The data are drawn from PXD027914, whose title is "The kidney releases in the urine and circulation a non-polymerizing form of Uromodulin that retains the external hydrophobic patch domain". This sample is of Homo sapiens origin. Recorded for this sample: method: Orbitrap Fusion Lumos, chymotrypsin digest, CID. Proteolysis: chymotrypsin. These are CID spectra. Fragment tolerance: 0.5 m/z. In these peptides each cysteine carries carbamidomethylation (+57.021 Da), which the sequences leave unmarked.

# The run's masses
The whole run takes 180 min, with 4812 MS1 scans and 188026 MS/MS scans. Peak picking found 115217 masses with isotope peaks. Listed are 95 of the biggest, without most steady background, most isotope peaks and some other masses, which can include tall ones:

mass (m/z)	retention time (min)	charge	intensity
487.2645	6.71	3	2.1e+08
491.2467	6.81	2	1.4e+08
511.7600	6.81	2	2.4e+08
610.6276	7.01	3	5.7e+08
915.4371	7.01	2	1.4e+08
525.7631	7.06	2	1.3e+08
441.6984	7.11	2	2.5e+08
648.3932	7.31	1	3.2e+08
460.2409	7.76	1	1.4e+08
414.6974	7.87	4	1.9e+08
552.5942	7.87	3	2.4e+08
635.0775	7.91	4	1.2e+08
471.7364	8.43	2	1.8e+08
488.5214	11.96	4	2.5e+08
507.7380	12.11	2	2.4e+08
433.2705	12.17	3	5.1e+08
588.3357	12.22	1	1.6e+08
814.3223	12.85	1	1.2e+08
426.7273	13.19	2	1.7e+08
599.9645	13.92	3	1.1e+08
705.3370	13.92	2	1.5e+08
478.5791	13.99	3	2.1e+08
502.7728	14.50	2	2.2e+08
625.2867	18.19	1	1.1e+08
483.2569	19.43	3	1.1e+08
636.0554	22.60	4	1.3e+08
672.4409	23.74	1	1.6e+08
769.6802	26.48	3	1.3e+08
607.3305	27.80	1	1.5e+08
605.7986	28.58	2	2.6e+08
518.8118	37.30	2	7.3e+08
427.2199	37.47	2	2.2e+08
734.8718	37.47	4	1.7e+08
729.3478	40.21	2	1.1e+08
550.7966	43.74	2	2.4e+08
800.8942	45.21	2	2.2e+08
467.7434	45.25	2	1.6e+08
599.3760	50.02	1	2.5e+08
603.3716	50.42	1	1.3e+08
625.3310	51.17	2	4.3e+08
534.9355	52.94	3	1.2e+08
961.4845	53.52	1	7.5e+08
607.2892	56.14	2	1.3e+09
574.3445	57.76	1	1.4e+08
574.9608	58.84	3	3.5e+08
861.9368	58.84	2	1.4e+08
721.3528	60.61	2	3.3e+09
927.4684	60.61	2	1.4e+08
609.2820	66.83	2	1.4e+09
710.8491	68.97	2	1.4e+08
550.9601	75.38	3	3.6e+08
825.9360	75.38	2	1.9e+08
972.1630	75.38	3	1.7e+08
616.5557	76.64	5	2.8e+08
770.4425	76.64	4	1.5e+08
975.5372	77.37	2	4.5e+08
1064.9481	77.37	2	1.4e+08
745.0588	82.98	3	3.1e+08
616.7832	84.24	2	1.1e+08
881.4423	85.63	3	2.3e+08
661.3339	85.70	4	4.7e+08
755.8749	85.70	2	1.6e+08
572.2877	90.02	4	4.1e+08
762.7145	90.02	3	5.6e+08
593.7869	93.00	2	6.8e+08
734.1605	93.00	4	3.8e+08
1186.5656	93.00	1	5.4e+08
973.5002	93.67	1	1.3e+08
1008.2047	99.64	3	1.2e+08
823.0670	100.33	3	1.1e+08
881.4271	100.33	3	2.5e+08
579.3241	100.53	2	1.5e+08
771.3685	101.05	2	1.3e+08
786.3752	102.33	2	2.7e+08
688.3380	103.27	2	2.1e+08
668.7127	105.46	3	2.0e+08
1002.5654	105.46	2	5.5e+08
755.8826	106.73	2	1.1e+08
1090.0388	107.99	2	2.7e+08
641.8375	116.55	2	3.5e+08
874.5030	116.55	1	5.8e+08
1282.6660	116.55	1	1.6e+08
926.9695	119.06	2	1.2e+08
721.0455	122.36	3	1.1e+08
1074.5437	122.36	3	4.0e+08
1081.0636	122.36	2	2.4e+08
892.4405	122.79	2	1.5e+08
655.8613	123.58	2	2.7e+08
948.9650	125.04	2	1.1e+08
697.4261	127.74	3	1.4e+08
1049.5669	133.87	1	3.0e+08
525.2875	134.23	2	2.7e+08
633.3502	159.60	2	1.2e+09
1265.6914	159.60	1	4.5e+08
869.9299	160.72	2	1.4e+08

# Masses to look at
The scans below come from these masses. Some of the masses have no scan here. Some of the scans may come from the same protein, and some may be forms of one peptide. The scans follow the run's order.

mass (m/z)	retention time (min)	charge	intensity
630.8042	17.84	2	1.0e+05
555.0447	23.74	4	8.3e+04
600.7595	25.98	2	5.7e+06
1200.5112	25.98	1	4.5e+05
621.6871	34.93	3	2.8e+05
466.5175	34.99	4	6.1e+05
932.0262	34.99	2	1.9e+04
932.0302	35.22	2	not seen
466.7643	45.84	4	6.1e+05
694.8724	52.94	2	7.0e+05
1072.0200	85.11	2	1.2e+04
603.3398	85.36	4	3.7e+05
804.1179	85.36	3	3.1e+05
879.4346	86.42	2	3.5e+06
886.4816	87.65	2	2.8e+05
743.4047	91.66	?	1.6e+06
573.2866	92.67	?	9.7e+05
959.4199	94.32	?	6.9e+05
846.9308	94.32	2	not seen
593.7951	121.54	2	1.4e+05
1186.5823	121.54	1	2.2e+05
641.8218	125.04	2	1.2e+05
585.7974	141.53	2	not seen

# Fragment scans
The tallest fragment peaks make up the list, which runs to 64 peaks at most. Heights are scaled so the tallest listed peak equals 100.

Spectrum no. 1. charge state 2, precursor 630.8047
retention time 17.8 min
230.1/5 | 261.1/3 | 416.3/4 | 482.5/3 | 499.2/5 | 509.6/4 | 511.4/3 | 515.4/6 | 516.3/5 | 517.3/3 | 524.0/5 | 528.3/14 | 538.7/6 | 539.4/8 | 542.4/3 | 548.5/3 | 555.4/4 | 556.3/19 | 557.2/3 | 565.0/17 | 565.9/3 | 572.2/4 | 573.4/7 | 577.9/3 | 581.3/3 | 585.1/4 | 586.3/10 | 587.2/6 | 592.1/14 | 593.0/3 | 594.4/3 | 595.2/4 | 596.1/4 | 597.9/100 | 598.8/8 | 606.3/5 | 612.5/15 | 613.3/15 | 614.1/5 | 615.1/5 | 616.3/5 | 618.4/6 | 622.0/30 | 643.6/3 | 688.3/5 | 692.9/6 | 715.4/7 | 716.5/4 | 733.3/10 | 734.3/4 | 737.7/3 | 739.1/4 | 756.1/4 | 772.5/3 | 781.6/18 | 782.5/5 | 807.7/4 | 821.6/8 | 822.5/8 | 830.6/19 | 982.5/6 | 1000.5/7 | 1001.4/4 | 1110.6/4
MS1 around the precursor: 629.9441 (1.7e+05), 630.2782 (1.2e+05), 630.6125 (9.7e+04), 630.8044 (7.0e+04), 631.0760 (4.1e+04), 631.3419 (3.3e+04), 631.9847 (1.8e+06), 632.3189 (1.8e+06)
Annotation: y2 +QN (261.1); y5 +PGL (528.3); y6 +C (688.3); b5 (573.4); b6 +C (733.3); b10++ (565.0); y5-NH3 (511.4); b5-NH3 (556.3); b6-H2O (715.4); b9-H2O (982.5); b10-H2O (1110.6); prec-H2O++ (622.0); b5-NH3 M+1 (557.2); b6 M+1 (734.3)
Ranking: {"ELSSRCPGLQN": "99%"}
Protein: IgGFc-binding protein (FCGBP, Q9Y6R7)

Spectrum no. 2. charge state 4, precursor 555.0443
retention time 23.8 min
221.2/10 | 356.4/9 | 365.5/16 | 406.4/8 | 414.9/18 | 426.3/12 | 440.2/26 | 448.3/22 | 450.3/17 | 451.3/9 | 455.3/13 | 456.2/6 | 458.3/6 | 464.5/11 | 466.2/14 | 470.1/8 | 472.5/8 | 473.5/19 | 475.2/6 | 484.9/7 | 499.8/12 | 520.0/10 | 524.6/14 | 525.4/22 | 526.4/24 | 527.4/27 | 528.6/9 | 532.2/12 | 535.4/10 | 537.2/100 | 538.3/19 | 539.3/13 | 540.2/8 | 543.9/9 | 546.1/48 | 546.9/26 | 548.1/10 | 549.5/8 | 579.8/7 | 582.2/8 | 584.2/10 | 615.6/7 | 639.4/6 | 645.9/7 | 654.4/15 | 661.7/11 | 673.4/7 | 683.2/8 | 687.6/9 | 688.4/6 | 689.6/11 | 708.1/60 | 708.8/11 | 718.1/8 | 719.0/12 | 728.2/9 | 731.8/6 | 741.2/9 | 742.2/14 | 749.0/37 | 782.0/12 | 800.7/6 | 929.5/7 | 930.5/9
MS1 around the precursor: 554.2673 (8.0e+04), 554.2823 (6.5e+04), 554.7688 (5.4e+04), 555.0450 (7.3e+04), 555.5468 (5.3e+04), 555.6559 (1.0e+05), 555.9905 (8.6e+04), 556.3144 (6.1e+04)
Annotation: y4 (440.2); y5 +V (539.3); y9++ (484.9); y12++ +CHG (661.7); b4 (426.3); b6 +EV (654.4); b8++ +QI (448.3); b12++ (689.6)
Ranking: {"RVVAEVQICHGKTEAVGQVH": "99%"}
Protein: IgGFc-binding protein (FCGBP, Q9Y6R7)

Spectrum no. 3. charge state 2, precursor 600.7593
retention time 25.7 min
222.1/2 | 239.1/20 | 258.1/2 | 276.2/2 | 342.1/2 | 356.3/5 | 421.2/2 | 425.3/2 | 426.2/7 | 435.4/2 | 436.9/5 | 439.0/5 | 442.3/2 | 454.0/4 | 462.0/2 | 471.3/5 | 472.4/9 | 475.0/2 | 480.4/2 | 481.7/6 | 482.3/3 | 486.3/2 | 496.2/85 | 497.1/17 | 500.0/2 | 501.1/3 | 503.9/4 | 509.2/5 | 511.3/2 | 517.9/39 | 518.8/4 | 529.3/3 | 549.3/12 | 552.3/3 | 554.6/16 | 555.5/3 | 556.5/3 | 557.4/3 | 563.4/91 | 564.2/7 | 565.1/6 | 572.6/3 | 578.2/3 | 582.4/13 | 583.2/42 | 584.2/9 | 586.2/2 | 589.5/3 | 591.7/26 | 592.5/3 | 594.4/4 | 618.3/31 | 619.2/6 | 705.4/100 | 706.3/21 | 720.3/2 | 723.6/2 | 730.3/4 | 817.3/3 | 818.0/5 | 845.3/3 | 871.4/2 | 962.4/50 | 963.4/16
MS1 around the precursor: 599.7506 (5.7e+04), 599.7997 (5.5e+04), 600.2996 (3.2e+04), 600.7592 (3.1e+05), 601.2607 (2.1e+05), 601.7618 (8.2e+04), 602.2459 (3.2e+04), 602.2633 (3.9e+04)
Annotation: y2 +YG (239.1); y4 +PC (496.2); y5 +S (583.2); y6 +F (730.3); y7 +D (845.3); b3 +RAQ (356.3); b4 +D (471.3); b5 +F (618.3); b6 +S (705.4); b8 +PC (962.4); b9++ +Y (563.4); prec-H2O++ (591.7); y4 M+1 (497.1); y5 M+1 (584.2); b5 M+1 (619.2); b6 M+1 (706.3); b8 M+1 (963.4)
Ranking: {"RAQDFSPCYG": "99%"}
Protein: IgGFc-binding protein (FCGBP, Q9Y6R7)

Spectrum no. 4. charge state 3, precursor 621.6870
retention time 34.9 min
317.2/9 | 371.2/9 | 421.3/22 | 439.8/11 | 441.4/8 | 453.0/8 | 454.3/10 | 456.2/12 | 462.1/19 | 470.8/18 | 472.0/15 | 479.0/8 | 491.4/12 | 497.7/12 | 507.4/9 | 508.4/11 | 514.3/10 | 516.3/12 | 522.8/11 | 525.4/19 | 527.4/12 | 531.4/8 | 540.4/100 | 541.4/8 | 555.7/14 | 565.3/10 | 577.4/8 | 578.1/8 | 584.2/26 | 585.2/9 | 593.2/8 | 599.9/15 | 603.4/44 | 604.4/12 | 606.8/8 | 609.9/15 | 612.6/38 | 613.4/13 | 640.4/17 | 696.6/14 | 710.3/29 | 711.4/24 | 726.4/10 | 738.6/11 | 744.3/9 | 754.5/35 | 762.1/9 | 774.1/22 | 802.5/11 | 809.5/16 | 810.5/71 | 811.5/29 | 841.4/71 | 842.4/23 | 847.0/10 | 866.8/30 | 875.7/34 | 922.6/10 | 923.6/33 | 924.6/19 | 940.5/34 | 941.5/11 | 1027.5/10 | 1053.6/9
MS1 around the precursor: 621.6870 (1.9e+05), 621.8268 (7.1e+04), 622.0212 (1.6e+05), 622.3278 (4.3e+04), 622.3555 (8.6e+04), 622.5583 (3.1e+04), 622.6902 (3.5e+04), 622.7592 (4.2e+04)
Annotation: y3 +GKL (317.2); y5 +HA (525.4); y8 +SND (841.4); y8++ (421.3); y9 +V (940.5); y9++ (470.8); y10 +I (1053.6); y10++ (527.4); y17++ (847.0); y18++ +G (875.7); b9 (810.5); b10 +I (923.6); b12++ +VS (555.7); b15++ +NDH (738.6); b16++ +A (774.1); b18++ +GK (866.8); y4-NH3 (371.2); y5-H2O (507.4); y5-NH3 (508.4); b13-H2O++ or y12-H2O++ (603.4); y12++ or b13++ (612.6); b7 or y6 (640.4); y7 or y15++ (754.5); b17++ or y16-H2O++ (802.5); y8 M+1 (842.4); b10 M+1 (924.6); y9 M+1 (941.5)
Ranking: {"LGANGKVAVIVSNDHAGKL": "99%"}
Protein: IgGFc-binding protein (FCGBP, Q9Y6R7)

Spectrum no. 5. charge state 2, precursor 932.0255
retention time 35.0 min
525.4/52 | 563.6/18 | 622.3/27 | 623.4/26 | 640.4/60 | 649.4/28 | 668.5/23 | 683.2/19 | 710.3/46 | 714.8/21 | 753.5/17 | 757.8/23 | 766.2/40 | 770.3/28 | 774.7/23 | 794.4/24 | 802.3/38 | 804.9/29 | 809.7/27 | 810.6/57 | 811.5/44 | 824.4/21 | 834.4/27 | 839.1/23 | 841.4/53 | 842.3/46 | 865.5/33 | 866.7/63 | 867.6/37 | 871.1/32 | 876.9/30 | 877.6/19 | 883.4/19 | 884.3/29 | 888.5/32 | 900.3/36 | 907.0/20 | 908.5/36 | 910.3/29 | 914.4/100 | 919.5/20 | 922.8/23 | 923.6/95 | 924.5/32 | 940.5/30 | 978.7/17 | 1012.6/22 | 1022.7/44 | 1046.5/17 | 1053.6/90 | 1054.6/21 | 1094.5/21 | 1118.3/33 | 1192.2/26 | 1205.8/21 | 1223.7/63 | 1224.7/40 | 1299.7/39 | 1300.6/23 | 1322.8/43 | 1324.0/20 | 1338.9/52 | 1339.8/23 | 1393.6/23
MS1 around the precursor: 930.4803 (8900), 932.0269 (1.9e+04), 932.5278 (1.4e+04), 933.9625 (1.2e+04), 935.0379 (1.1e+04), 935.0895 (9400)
The same neutral mass as scan 4, in a different charge state and at about the same time. Shared peaks include scan 4's b9, y5, y8, y9 and y10.
Annotation: y5 (525.4); y8 +SND (841.4); y9 +V (940.5); y10 +I (1053.6); y12 +AV (1223.7); y13 +V (1322.8); b9 (810.6); b11 +IV (1022.7); b14 +SND (1338.9); y6-H2O or b7-H2O (622.3); y6 or b7 (640.4); b18++ or y18-H2O++ (866.7); y10 M+1 (1054.6); y12 M+1 (1224.7); b14 M+1 (1339.8)
Ranking: {"LGANGKVAVIVSNDHAGKL": "99%"}
Protein: IgGFc-binding protein (FCGBP, Q9Y6R7)

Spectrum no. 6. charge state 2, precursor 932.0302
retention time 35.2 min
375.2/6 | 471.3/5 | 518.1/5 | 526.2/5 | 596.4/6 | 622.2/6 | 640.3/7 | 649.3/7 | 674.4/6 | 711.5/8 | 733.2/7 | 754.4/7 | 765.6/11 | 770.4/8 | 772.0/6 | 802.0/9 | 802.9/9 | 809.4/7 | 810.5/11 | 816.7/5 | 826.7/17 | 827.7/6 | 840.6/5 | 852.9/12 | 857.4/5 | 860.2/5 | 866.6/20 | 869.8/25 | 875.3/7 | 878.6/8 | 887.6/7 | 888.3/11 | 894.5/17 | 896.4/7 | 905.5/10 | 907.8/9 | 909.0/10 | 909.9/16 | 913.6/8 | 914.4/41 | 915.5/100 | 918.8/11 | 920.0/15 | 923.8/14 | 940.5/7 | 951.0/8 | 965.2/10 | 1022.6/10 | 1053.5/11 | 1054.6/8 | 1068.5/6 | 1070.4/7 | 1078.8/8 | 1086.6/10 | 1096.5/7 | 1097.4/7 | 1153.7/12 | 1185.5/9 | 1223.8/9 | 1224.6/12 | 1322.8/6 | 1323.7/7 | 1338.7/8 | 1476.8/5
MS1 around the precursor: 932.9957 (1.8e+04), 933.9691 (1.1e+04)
Same neutral mass as scan 4, at another charge and at about the same time. Shared peaks include that scan's b9, y9 and y10.
Annotation: y7 (754.4); y9 +VS (940.5); y10 +I (1053.5); y13 +VAV (1322.8); b8 (711.5); b9 +V (810.5); b11 +IV (1022.6); b14 +SND (1338.7); b10-H2O (905.5); b18++ or y18-H2O++ (866.6); y12 or b13 (1223.8); y10 M+1 (1054.6)
Ranking: {"LGANGKVAVIVSNDHAGKL": "98%"}
Protein: IgGFc-binding protein (FCGBP, Q9Y6R7)

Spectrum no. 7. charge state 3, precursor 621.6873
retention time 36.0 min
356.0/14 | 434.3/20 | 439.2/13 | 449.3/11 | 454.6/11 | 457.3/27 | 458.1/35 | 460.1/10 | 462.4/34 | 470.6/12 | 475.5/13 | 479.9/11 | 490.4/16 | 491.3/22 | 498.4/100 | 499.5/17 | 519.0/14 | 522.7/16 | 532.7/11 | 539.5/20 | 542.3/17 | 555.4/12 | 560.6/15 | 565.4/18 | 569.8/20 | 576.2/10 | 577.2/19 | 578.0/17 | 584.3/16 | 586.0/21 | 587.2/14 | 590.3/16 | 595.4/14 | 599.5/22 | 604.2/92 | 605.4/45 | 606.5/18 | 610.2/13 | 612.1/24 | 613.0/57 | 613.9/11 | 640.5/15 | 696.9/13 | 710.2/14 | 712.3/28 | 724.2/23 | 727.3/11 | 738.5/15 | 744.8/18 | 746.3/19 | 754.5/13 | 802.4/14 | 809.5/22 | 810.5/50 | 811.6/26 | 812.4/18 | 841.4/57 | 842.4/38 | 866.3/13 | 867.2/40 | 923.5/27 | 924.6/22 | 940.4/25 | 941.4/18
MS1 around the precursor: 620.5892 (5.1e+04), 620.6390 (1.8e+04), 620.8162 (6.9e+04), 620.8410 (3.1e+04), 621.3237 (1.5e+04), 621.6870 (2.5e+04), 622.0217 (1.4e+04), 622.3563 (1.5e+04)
The same precursor as scan 4. Recurring here: scan 4's b9, b10, b12++, b15++, y8, y9 and y9++.
Annotation: y8 (841.4); y9 +V (940.4); y9++ (470.6); b9 (810.5); b10 +I (923.5); b10++ (462.4); b12++ +VS (555.4); b15++ +NDH (738.5); y7 or y15++ (754.5); b17++ or y16-H2O++ (802.4); y8 M+1 (842.4); y9 M+1 (941.4)
Ranking: {"LGANGKVAVIVSNDHAGKL": "99%"}
Protein: IgGFc-binding protein (FCGBP, Q9Y6R7)

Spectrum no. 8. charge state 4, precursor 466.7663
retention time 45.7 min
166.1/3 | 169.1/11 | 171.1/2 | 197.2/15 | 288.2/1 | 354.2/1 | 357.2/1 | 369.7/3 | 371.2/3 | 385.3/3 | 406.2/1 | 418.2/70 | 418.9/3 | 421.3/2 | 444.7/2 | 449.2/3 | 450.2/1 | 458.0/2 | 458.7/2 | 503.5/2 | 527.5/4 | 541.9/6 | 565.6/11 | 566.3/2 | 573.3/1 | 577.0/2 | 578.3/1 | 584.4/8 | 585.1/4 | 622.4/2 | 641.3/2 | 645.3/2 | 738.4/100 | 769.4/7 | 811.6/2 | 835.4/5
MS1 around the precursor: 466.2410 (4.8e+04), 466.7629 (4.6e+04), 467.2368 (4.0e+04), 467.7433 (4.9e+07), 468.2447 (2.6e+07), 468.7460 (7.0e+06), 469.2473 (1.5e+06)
Compared with scan 4, this peptide measures about 1.00 Da heavier. Recurring here: scan 4's b15++, y8++ and y10++.
Annotation: y8++ (421.3); y10++ +IV (527.5); y11++ +V (577.0); y16+++ (541.9); y17+++ +A (565.6); y18+++ +G (584.4); b2 +LG (171.1); b15++ (738.4); y4-NH3 (371.2)
Ranking: {"LGAN[Deamidated]GKVAVIVSNDHAGKL": "80%"}
Protein: IgGFc-binding protein (FCGBP, Q9Y6R7), if the peptide is right

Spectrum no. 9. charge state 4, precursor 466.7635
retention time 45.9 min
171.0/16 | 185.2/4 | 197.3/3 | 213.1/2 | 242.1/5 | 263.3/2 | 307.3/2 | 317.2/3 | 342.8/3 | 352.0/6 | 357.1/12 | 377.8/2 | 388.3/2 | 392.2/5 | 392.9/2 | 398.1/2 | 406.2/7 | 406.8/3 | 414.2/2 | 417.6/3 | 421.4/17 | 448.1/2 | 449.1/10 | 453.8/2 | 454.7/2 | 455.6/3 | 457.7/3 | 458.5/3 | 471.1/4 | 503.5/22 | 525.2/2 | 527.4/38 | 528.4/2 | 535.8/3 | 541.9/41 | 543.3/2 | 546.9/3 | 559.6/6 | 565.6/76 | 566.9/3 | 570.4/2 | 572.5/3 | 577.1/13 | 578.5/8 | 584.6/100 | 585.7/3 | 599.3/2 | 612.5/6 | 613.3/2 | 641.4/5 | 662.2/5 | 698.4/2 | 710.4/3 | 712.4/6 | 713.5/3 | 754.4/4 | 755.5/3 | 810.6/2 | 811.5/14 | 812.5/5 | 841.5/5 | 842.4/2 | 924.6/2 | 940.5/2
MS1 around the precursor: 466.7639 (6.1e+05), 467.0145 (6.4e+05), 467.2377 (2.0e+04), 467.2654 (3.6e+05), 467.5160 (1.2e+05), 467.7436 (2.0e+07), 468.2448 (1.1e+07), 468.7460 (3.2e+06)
Against scan 4, this peptide measures about 0.99 Da heavier. The peaks in common include scan 4's y3, y8, y8++, y9 and y10++.
Annotation: y3 +GKL (317.2); y4 +A (388.3); y8 (841.5); y8++ (421.4); y9 +V (940.5); y10++ +I (527.4); y11++ +V (577.1); y12++ +A (612.5); y16+++ (541.9); y17+++ +A (565.6); y18+++ +G (584.6); b2 +LG (171.0); b3 +A (242.1); b4 +N[Deamidated] (357.1); b5 +G (414.2); b7 +KV (641.4); b8 +A (712.4); b9 +V (811.5); b10 +I (924.6); b11-H2O++ or y15+++ (503.5); b8 M+1 (713.5); b9 M+1 (812.5); y8 M+1 (842.4)
Ranking: {"LGAN[Deamidated]GKVAVIVSNDHAGKL": "95%"}
Protein: IgGFc-binding protein (FCGBP, Q9Y6R7)

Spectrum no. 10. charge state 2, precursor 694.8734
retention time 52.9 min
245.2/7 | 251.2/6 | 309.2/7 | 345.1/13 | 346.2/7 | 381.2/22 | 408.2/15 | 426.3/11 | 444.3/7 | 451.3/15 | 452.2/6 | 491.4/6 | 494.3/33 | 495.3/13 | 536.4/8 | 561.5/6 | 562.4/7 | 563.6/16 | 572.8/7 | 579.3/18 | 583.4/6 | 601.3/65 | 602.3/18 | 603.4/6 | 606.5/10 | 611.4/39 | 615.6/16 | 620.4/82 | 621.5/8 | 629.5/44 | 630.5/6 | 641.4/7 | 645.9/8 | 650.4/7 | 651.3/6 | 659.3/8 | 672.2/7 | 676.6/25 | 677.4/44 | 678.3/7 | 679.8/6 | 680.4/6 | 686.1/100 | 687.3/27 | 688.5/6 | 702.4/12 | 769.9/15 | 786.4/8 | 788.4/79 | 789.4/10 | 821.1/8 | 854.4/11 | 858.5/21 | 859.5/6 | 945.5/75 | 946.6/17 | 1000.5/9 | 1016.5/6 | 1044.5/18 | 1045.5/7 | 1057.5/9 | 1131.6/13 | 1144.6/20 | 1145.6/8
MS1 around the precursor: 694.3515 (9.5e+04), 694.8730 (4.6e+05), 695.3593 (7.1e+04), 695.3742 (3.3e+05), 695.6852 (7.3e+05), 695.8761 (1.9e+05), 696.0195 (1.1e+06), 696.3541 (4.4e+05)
Annotation: y2 +LL (245.2); y6 (601.3); y7 +T (702.4); y8 +R (858.5); y9 +S (945.5); y10 +V (1044.5); y11 +S (1131.6); b4 (345.1); b5 +V (444.3); b8 +SRT (788.4); b10 +PD (1000.5); b11 +G (1057.5); b12 +S (1144.6); b12++ (572.8); b13++ +L (629.5); y6-H2O (583.4); b5-H2O (426.3); prec-H2O++ (686.1); y6 M+1 (602.3); b8 M+1 (789.4); y8 M+1 (859.5); y9 M+1 (946.6); y10 M+1 (1045.5); b12 M+1 (1145.6)
Ranking: {"ASVSVSRTPDGSLL": "99%"}
Protein: IgGFc-binding protein (FCGBP, Q9Y6R7)

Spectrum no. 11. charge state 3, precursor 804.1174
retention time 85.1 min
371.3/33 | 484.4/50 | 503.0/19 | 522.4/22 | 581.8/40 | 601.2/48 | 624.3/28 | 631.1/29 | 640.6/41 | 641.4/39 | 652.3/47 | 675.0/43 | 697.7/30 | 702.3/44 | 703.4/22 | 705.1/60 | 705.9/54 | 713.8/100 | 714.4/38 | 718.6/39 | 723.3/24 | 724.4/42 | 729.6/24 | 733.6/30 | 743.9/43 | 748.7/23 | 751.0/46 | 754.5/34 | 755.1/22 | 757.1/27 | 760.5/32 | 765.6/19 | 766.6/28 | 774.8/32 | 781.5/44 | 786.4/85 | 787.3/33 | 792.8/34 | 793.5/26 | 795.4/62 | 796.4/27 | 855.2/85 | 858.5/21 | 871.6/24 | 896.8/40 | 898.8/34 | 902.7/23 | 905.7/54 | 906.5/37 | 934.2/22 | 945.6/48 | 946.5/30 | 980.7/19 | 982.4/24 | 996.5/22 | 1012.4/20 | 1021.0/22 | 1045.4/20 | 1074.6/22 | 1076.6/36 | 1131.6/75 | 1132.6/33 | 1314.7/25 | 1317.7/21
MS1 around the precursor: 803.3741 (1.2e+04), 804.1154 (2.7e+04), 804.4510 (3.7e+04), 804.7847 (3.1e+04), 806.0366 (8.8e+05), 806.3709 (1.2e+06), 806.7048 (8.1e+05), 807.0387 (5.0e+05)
Against scan 10, this peptide measures about 1021.60 Da heavier. The peaks in common include that scan's y6, y7, y8, y9 and y11.
Annotation: y6 (601.2); y7 +T (702.3); y8 +R (858.5); y9 +S (945.6); y11 +SV (1131.6); y13 +SV (1317.7); y20++ (1021.0); b3 +RVD (371.3); b4 +L (484.4); b6 +PA (652.3); b7 +E (781.5); b12++ (640.6); b14++ +SV (733.6); b16++ +SR (855.2); b17++ +T (905.7); b22+++ (760.5); b21-H2O++ (1074.6); y7 M+1 (703.4); y9 M+1 (946.5); y11 M+1 (1132.6)
Ranking: {"RVDLPAEKLASVSVSRTPDGSLL": "99%"}
Protein: IgGFc-binding protein (FCGBP, Q9Y6R7)

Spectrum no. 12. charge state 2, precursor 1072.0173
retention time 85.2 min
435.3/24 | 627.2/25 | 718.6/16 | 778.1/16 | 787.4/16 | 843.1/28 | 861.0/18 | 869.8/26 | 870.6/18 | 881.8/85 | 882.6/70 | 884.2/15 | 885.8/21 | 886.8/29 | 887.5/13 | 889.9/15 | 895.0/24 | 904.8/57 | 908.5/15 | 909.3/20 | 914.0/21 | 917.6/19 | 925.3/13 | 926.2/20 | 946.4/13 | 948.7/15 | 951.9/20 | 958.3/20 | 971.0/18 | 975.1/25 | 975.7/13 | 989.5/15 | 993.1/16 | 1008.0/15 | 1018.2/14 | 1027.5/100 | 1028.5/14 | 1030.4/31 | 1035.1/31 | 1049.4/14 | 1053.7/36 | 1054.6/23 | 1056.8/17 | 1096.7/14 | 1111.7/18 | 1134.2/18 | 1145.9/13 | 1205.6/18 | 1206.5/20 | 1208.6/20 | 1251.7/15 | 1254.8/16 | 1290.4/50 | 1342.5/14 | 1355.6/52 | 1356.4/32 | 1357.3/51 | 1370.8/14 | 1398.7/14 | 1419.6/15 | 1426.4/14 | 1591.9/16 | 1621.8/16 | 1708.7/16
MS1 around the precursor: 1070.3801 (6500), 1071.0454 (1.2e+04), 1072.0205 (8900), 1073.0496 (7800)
Annotation: y4 (435.3); y13 (1251.7); y14 +F (1398.7); b15 (1419.6); b17 +TT (1621.8); b18 +S (1708.7); b7-NH3 (627.2); b10-H2O (989.5)
Ranking: {"SVGAN[Deamidated]LTTFDGARGATTSPGVY": "45%"}
Protein: IgGFc-binding protein (FCGBP, Q9Y6R7), if the peptide is right

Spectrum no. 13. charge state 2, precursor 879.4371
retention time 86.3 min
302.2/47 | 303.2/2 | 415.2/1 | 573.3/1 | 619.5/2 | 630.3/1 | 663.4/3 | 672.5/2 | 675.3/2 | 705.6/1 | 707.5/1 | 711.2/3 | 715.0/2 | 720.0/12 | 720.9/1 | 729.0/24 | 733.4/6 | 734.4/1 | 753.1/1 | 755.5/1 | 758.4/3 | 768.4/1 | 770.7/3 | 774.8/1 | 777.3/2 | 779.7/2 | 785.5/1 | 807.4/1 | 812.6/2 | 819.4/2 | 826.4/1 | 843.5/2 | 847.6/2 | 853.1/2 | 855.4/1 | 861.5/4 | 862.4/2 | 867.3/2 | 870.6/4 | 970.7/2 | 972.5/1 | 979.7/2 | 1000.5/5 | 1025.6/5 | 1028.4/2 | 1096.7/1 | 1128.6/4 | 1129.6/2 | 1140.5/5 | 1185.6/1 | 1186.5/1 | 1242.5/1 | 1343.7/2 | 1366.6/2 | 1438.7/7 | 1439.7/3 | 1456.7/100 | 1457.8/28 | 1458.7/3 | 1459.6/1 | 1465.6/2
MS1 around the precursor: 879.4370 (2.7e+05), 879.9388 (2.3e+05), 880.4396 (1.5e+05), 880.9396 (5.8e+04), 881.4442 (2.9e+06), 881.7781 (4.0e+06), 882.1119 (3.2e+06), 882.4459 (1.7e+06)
Relative to scan 1, this peptide measures about 497.26 Da heavier. The peaks in common include that scan's b6. Shifted by that mass: scan 1's y2 to 758.4 (y6 here), y5 to 1025.6 (y9 here).
Annotation: y3 +IPW (415.2); y5 +NT (630.3); y6 +Q (758.4); y9 +PGL (1025.6); y12++ +SRC (715.0); b6 (733.4); b9 +PGL (1000.5); b10 +Q (1128.6); b12 +NT (1343.7); b12++ (672.5); b13 +I (1456.7); b13++ (729.0); b13-H2O (1438.7); b13-H2O++ (720.0); a3 or y2 (302.2); prec-H2O++ (870.6); b6 M+1 (734.4); b10 M+1 (1129.6); b13 M+1 (1457.8)
Ranking: {"ELSSRCPGLQNTIPW": "99%"}
Protein: IgGFc-binding protein (FCGBP, Q9Y6R7)

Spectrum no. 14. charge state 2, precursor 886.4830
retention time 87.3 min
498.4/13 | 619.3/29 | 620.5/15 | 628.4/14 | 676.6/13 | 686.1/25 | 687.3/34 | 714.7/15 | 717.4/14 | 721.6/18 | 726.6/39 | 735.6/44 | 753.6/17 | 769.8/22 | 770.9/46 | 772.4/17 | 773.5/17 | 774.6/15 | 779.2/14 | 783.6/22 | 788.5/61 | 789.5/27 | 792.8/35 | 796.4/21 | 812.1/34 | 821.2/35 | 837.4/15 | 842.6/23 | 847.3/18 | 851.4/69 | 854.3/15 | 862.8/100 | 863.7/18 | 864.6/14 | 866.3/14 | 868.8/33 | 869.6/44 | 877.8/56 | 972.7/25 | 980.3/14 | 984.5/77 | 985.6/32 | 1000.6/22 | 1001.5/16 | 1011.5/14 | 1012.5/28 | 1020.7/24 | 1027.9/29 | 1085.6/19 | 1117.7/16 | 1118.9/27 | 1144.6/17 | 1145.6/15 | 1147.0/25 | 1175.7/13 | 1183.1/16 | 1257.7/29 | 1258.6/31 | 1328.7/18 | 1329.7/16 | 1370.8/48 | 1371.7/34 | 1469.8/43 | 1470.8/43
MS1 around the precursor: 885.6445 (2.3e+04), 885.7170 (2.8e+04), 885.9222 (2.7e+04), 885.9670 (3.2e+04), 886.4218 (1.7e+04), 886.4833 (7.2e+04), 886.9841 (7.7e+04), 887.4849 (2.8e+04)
Compared with scan 10, this peptide measures about 383.22 Da heavier. Shared peaks include that scan's b8, b10 and b12. Moved by the same mass: scan 10's y2 to 628.4 (y5 here), y6 to 984.5 (y9 here), y7 to 1085.6 (y10 here), y9 to 1328.7 (y12 here).
Annotation: y5 (628.4); y7 +GS (772.4); y9 +PD (984.5); y10 +T (1085.6); y12 +SR (1328.7); y13++ +V (714.7); b7 (687.3); b8 +T (788.5); b10 +PD (1000.6); b12 +GS (1144.6); b13 +L (1257.7); b14 +L (1370.8); b15 +V (1469.8); b15++ (735.6); y4-NH3 (498.4); prec-H2O++ (877.8); b8 M+1 (789.5); y9 M+1 (985.6); b10 M+1 (1001.5); y12 M+1 (1329.7); b14 M+1 (1371.7); b15 M+1 (1470.8)
Ranking: {"ASVSVSRTPDGSLLVRQ": "90%"}
Protein: IgGFc-binding protein (FCGBP, Q9Y6R7)

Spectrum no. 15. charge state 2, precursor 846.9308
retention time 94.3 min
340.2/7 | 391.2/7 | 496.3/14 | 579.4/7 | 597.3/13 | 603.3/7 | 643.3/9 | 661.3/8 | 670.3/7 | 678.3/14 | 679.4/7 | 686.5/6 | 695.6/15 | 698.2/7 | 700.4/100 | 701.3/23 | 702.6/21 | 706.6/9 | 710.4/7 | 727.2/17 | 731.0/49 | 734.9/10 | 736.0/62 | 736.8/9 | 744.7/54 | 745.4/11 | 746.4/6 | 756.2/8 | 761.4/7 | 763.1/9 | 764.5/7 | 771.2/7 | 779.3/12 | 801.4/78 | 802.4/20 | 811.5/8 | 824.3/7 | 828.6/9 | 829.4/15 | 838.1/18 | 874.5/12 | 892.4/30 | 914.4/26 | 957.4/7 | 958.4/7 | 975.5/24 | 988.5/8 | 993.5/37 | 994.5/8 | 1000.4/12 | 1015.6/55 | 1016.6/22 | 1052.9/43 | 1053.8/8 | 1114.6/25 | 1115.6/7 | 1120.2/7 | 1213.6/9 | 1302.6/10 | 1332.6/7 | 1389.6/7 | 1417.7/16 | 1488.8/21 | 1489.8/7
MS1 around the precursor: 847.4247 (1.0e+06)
Annotation: y5 (603.3); y6 +P (700.4); y7 +T (801.4); y8 +L (914.4); y9 +T (1015.6); y10 +V (1114.6); y12 +GM (1302.6); y13 +D (1417.7); b3 +FQD (391.2); b5 +GM (579.4); b6 +V (678.3); b7 +T (779.3); b8 +L (892.4); b9 +T (993.5); b12 +PNK (1332.6); b13 +G (1389.6); b13++ (695.6); b14 +V (1488.8); b14++ (744.7); y14-H2O++ (764.5); b6-NH3 (661.3); b7-H2O (761.4); b8-H2O (874.5); b9-H2O (975.5); b14-H2O++ (736.0); prec-H2O++ (838.1); b6 M+1 (679.4); y6 M+1 (701.3); y7 M+1 (802.4); b9 M+1 (994.5); y9 M+1 (1016.6); y10 M+1 (1115.6); b14 M+1 (1489.8)
Ranking: {"FQDGMVTLTPNKGVW": "90%"}
Protein: IgGFc-binding protein (FCGBP, Q9Y6R7)

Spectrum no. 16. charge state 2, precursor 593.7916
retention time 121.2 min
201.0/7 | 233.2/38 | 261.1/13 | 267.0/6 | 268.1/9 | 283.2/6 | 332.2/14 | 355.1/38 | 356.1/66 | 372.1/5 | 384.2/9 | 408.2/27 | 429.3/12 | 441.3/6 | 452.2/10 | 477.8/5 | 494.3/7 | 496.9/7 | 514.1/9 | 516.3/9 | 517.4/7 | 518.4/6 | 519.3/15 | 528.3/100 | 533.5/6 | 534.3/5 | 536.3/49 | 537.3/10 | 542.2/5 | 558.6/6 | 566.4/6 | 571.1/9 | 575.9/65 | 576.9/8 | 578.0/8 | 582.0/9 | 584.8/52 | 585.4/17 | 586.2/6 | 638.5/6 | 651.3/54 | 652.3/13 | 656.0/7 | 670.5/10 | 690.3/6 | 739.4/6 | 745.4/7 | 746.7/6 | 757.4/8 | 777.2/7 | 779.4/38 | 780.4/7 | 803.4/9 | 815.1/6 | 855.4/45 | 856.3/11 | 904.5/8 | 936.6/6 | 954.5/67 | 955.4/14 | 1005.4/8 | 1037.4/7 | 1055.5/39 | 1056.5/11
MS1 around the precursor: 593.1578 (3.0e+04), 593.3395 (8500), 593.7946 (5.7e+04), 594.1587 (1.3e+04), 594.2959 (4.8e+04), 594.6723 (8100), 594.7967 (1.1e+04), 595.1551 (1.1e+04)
Annotation: y3 +VTL (332.2); y6 +DGM[Oxidation] (651.3); y7 +Q (779.4); b2 +IF (261.1); b3 +F (408.2); b7 (855.4); b8 +V (954.5); b9 +T (1055.5); b4-NH3 (519.3); b6-H2O (690.3); b8-H2O (936.6); y2 or a2 (233.2); y5 or b4 (536.3); prec-H2O++ (584.8); y6 M+1 (652.3); y7 M+1 (780.4); b7 M+1 (856.3); b8 M+1 (955.4)
Ranking: {"IFFQDGM[Oxidation]VTL": "90%"}
Protein: IgGFc-binding protein (FCGBP, Q9Y6R7)

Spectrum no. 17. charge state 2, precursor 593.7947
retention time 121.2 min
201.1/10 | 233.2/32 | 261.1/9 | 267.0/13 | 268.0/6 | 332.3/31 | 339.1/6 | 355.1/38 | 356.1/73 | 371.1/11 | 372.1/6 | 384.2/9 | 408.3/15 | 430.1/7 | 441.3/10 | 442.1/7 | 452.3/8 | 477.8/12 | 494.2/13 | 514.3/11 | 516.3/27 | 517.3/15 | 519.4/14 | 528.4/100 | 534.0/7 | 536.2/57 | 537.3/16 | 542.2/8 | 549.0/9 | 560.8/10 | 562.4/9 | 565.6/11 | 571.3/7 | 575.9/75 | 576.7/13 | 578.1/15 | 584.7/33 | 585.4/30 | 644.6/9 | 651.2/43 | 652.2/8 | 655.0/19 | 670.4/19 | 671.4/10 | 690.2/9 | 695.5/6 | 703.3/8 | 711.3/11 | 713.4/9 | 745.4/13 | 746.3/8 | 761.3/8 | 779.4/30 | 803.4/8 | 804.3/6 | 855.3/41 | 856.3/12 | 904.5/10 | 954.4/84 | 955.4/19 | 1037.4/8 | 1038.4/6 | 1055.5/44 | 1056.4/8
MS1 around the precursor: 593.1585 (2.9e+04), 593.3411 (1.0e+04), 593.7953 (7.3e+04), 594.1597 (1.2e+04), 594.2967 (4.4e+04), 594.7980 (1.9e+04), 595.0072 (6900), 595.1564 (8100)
The same precursor as scan 16 and at about the same time. Recurring here: that scan's b2, b3, b7, b8, b9, y3, y6 and y7.
Annotation: y3 +VTL (332.3); y6 +DGM[Oxidation] (651.2); y7 +Q (779.4); b2 +IF (261.1); b3 +F (408.3); b7 (855.3); b8 +V (954.4); b9 +T (1055.5); y7-H2O (761.3); b6-H2O (690.2); b9-H2O (1037.4); y2 or a2 (233.2); y5 or b4 (536.2); prec-H2O++ (584.7); y6 M+1 (652.2); b7 M+1 (856.3); b8 M+1 (955.4)
Ranking: {"IFFQDGM[Oxidation]VTL": "99%"}
Protein: IgGFc-binding protein (FCGBP, Q9Y6R7)

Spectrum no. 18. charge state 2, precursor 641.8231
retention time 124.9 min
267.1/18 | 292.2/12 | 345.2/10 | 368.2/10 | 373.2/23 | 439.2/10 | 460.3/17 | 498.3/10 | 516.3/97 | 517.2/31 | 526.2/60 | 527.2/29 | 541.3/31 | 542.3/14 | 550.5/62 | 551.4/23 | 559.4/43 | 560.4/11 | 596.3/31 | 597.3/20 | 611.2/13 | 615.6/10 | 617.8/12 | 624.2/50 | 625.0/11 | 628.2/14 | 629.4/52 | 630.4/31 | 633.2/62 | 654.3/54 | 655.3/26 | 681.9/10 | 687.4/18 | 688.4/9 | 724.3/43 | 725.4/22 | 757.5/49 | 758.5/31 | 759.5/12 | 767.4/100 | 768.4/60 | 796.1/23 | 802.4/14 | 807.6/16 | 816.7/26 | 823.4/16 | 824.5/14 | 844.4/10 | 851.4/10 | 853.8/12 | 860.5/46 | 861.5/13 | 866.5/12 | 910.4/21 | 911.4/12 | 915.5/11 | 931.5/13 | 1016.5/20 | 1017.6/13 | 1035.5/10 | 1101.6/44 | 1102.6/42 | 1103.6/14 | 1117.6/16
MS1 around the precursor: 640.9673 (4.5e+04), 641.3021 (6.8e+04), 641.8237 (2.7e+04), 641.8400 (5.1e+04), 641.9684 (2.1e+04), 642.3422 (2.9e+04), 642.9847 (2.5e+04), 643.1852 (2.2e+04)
Annotation: y2 +TF (267.1); y3 +T (368.2); y5 +N[Deamidated]L (596.3); y7 +GA (724.3); y8 +V (823.4); y9 +S (910.4); b3 +CVL (373.2); b4 +S (460.3); b5 +V (559.4); b7 +GA (687.4); b8 +N[Deamidated] (802.4); b9 +L (915.5); b10 +T (1016.5); b11 +T (1117.6); b5-H2O (541.3); a3 (345.2); prec-H2O++ (633.2); b5-H2O M+1 (542.3); b5 M+1 (560.4); b7 M+1 (688.4); y7 M+1 (725.4); y9 M+1 (911.4); b10 M+1 (1017.6)
Ranking: {"CVLSVGAN[Deamidated]LTTF": "99%"}
Protein: IgGFc-binding protein (FCGBP, Q9Y6R7)

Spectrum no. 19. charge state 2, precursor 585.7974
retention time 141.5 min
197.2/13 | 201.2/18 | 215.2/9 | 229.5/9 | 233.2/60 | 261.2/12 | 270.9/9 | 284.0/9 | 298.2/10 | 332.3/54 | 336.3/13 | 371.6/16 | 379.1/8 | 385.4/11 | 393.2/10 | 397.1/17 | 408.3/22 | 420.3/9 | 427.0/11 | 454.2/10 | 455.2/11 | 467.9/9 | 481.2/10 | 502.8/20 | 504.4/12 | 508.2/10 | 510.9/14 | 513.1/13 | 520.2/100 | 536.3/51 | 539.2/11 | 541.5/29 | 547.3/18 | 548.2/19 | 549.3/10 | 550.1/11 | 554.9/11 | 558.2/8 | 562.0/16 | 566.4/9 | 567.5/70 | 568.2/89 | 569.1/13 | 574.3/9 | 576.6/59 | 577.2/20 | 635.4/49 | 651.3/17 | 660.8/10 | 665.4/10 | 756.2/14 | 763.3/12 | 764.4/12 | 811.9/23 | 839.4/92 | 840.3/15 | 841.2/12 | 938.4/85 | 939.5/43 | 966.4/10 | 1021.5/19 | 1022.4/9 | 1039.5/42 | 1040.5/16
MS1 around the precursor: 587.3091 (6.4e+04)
Against scan 16, this peptide measures about 15.99 Da lighter. Shared peaks include scan 16's b2, b3 and y3. Moved by the same mass: that scan's b7 to 839.4, b8 to 938.4, b9 to 1039.5, y6 to 635.4, y7 to 763.3.
Annotation: y3 +VTL (332.3); y5 +GM (520.2); y6 +D (635.4); y7 +Q (763.3); b2 +IF (261.2); b3 +F (408.3); b4 +Q (536.3); b5 +D (651.3); b7 +GM (839.4); b8 +V (938.4); b9 +T (1039.5); y2-H2O (215.2); b9-H2O (1021.5); a4 (508.2); a2 or y2 (233.2); prec-H2O++ (576.6); b7 M+1 (840.3); b8 M+1 (939.5); b9-H2O M+1 (1022.4)
Ranking: {"IFFQDGMVTL": "99%"}
Protein: IgGFc-binding protein (FCGBP, Q9Y6R7)

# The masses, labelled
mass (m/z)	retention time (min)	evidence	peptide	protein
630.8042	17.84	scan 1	ELSSRCPGLQN	FCGBP
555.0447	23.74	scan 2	RVVAEVQICHGKTEAVGQVH	FCGBP
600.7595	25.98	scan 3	RAQDFSPCYG	FCGBP
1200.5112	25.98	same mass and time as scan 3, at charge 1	RAQDFSPCYG	FCGBP
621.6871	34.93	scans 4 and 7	LGANGKVAVIVSNDHAGKL	FCGBP
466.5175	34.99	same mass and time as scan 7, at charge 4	LGANGKVAVIVSNDHAGKL	FCGBP
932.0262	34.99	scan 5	LGANGKVAVIVSNDHAGKL	FCGBP
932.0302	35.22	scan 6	LGANGKVAVIVSNDHAGKL	FCGBP
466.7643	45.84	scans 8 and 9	LGAN[Deamidated]GKVAVIVSNDHAGKL	FCGBP
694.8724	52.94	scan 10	ASVSVSRTPDGSLL	FCGBP
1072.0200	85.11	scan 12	SVGAN[Deamidated]LTTFDGARGATTSPGVY (only a guess)	FCGBP, if the peptide is right
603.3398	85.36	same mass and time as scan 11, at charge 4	RVDLPAEKLASVSVSRTPDGSLL	FCGBP
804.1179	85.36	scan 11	RVDLPAEKLASVSVSRTPDGSLL	FCGBP
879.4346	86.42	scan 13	ELSSRCPGLQNTIPW	FCGBP
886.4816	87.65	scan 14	ASVSVSRTPDGSLLVRQ	FCGBP
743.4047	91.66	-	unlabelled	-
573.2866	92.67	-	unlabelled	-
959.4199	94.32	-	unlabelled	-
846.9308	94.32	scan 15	FQDGMVTLTPNKGVW	FCGBP
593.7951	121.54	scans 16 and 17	IFFQDGM[Oxidation]VTL	FCGBP
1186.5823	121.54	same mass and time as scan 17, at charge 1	IFFQDGM[Oxidation]VTL	FCGBP
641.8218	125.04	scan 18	CVLSVGAN[Deamidated]LTTF	FCGBP
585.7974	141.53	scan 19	IFFQDGMVTL	FCGBP

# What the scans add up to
- Scans 1, 2, 3, 4, 5, 6, 7, 9, 10, 11, 13, 14, 15, 16, 17, 18 and 19: 11 peptides of IgGFc-binding protein (FCGBP, Q9Y6R7). These scans cover residues 5235-5246, 5260-5274, 5276-5312, 5317-5342, 5350-5368 and 5396-5405 of its 5405 residues. Scans 8 and 12 may belong here too.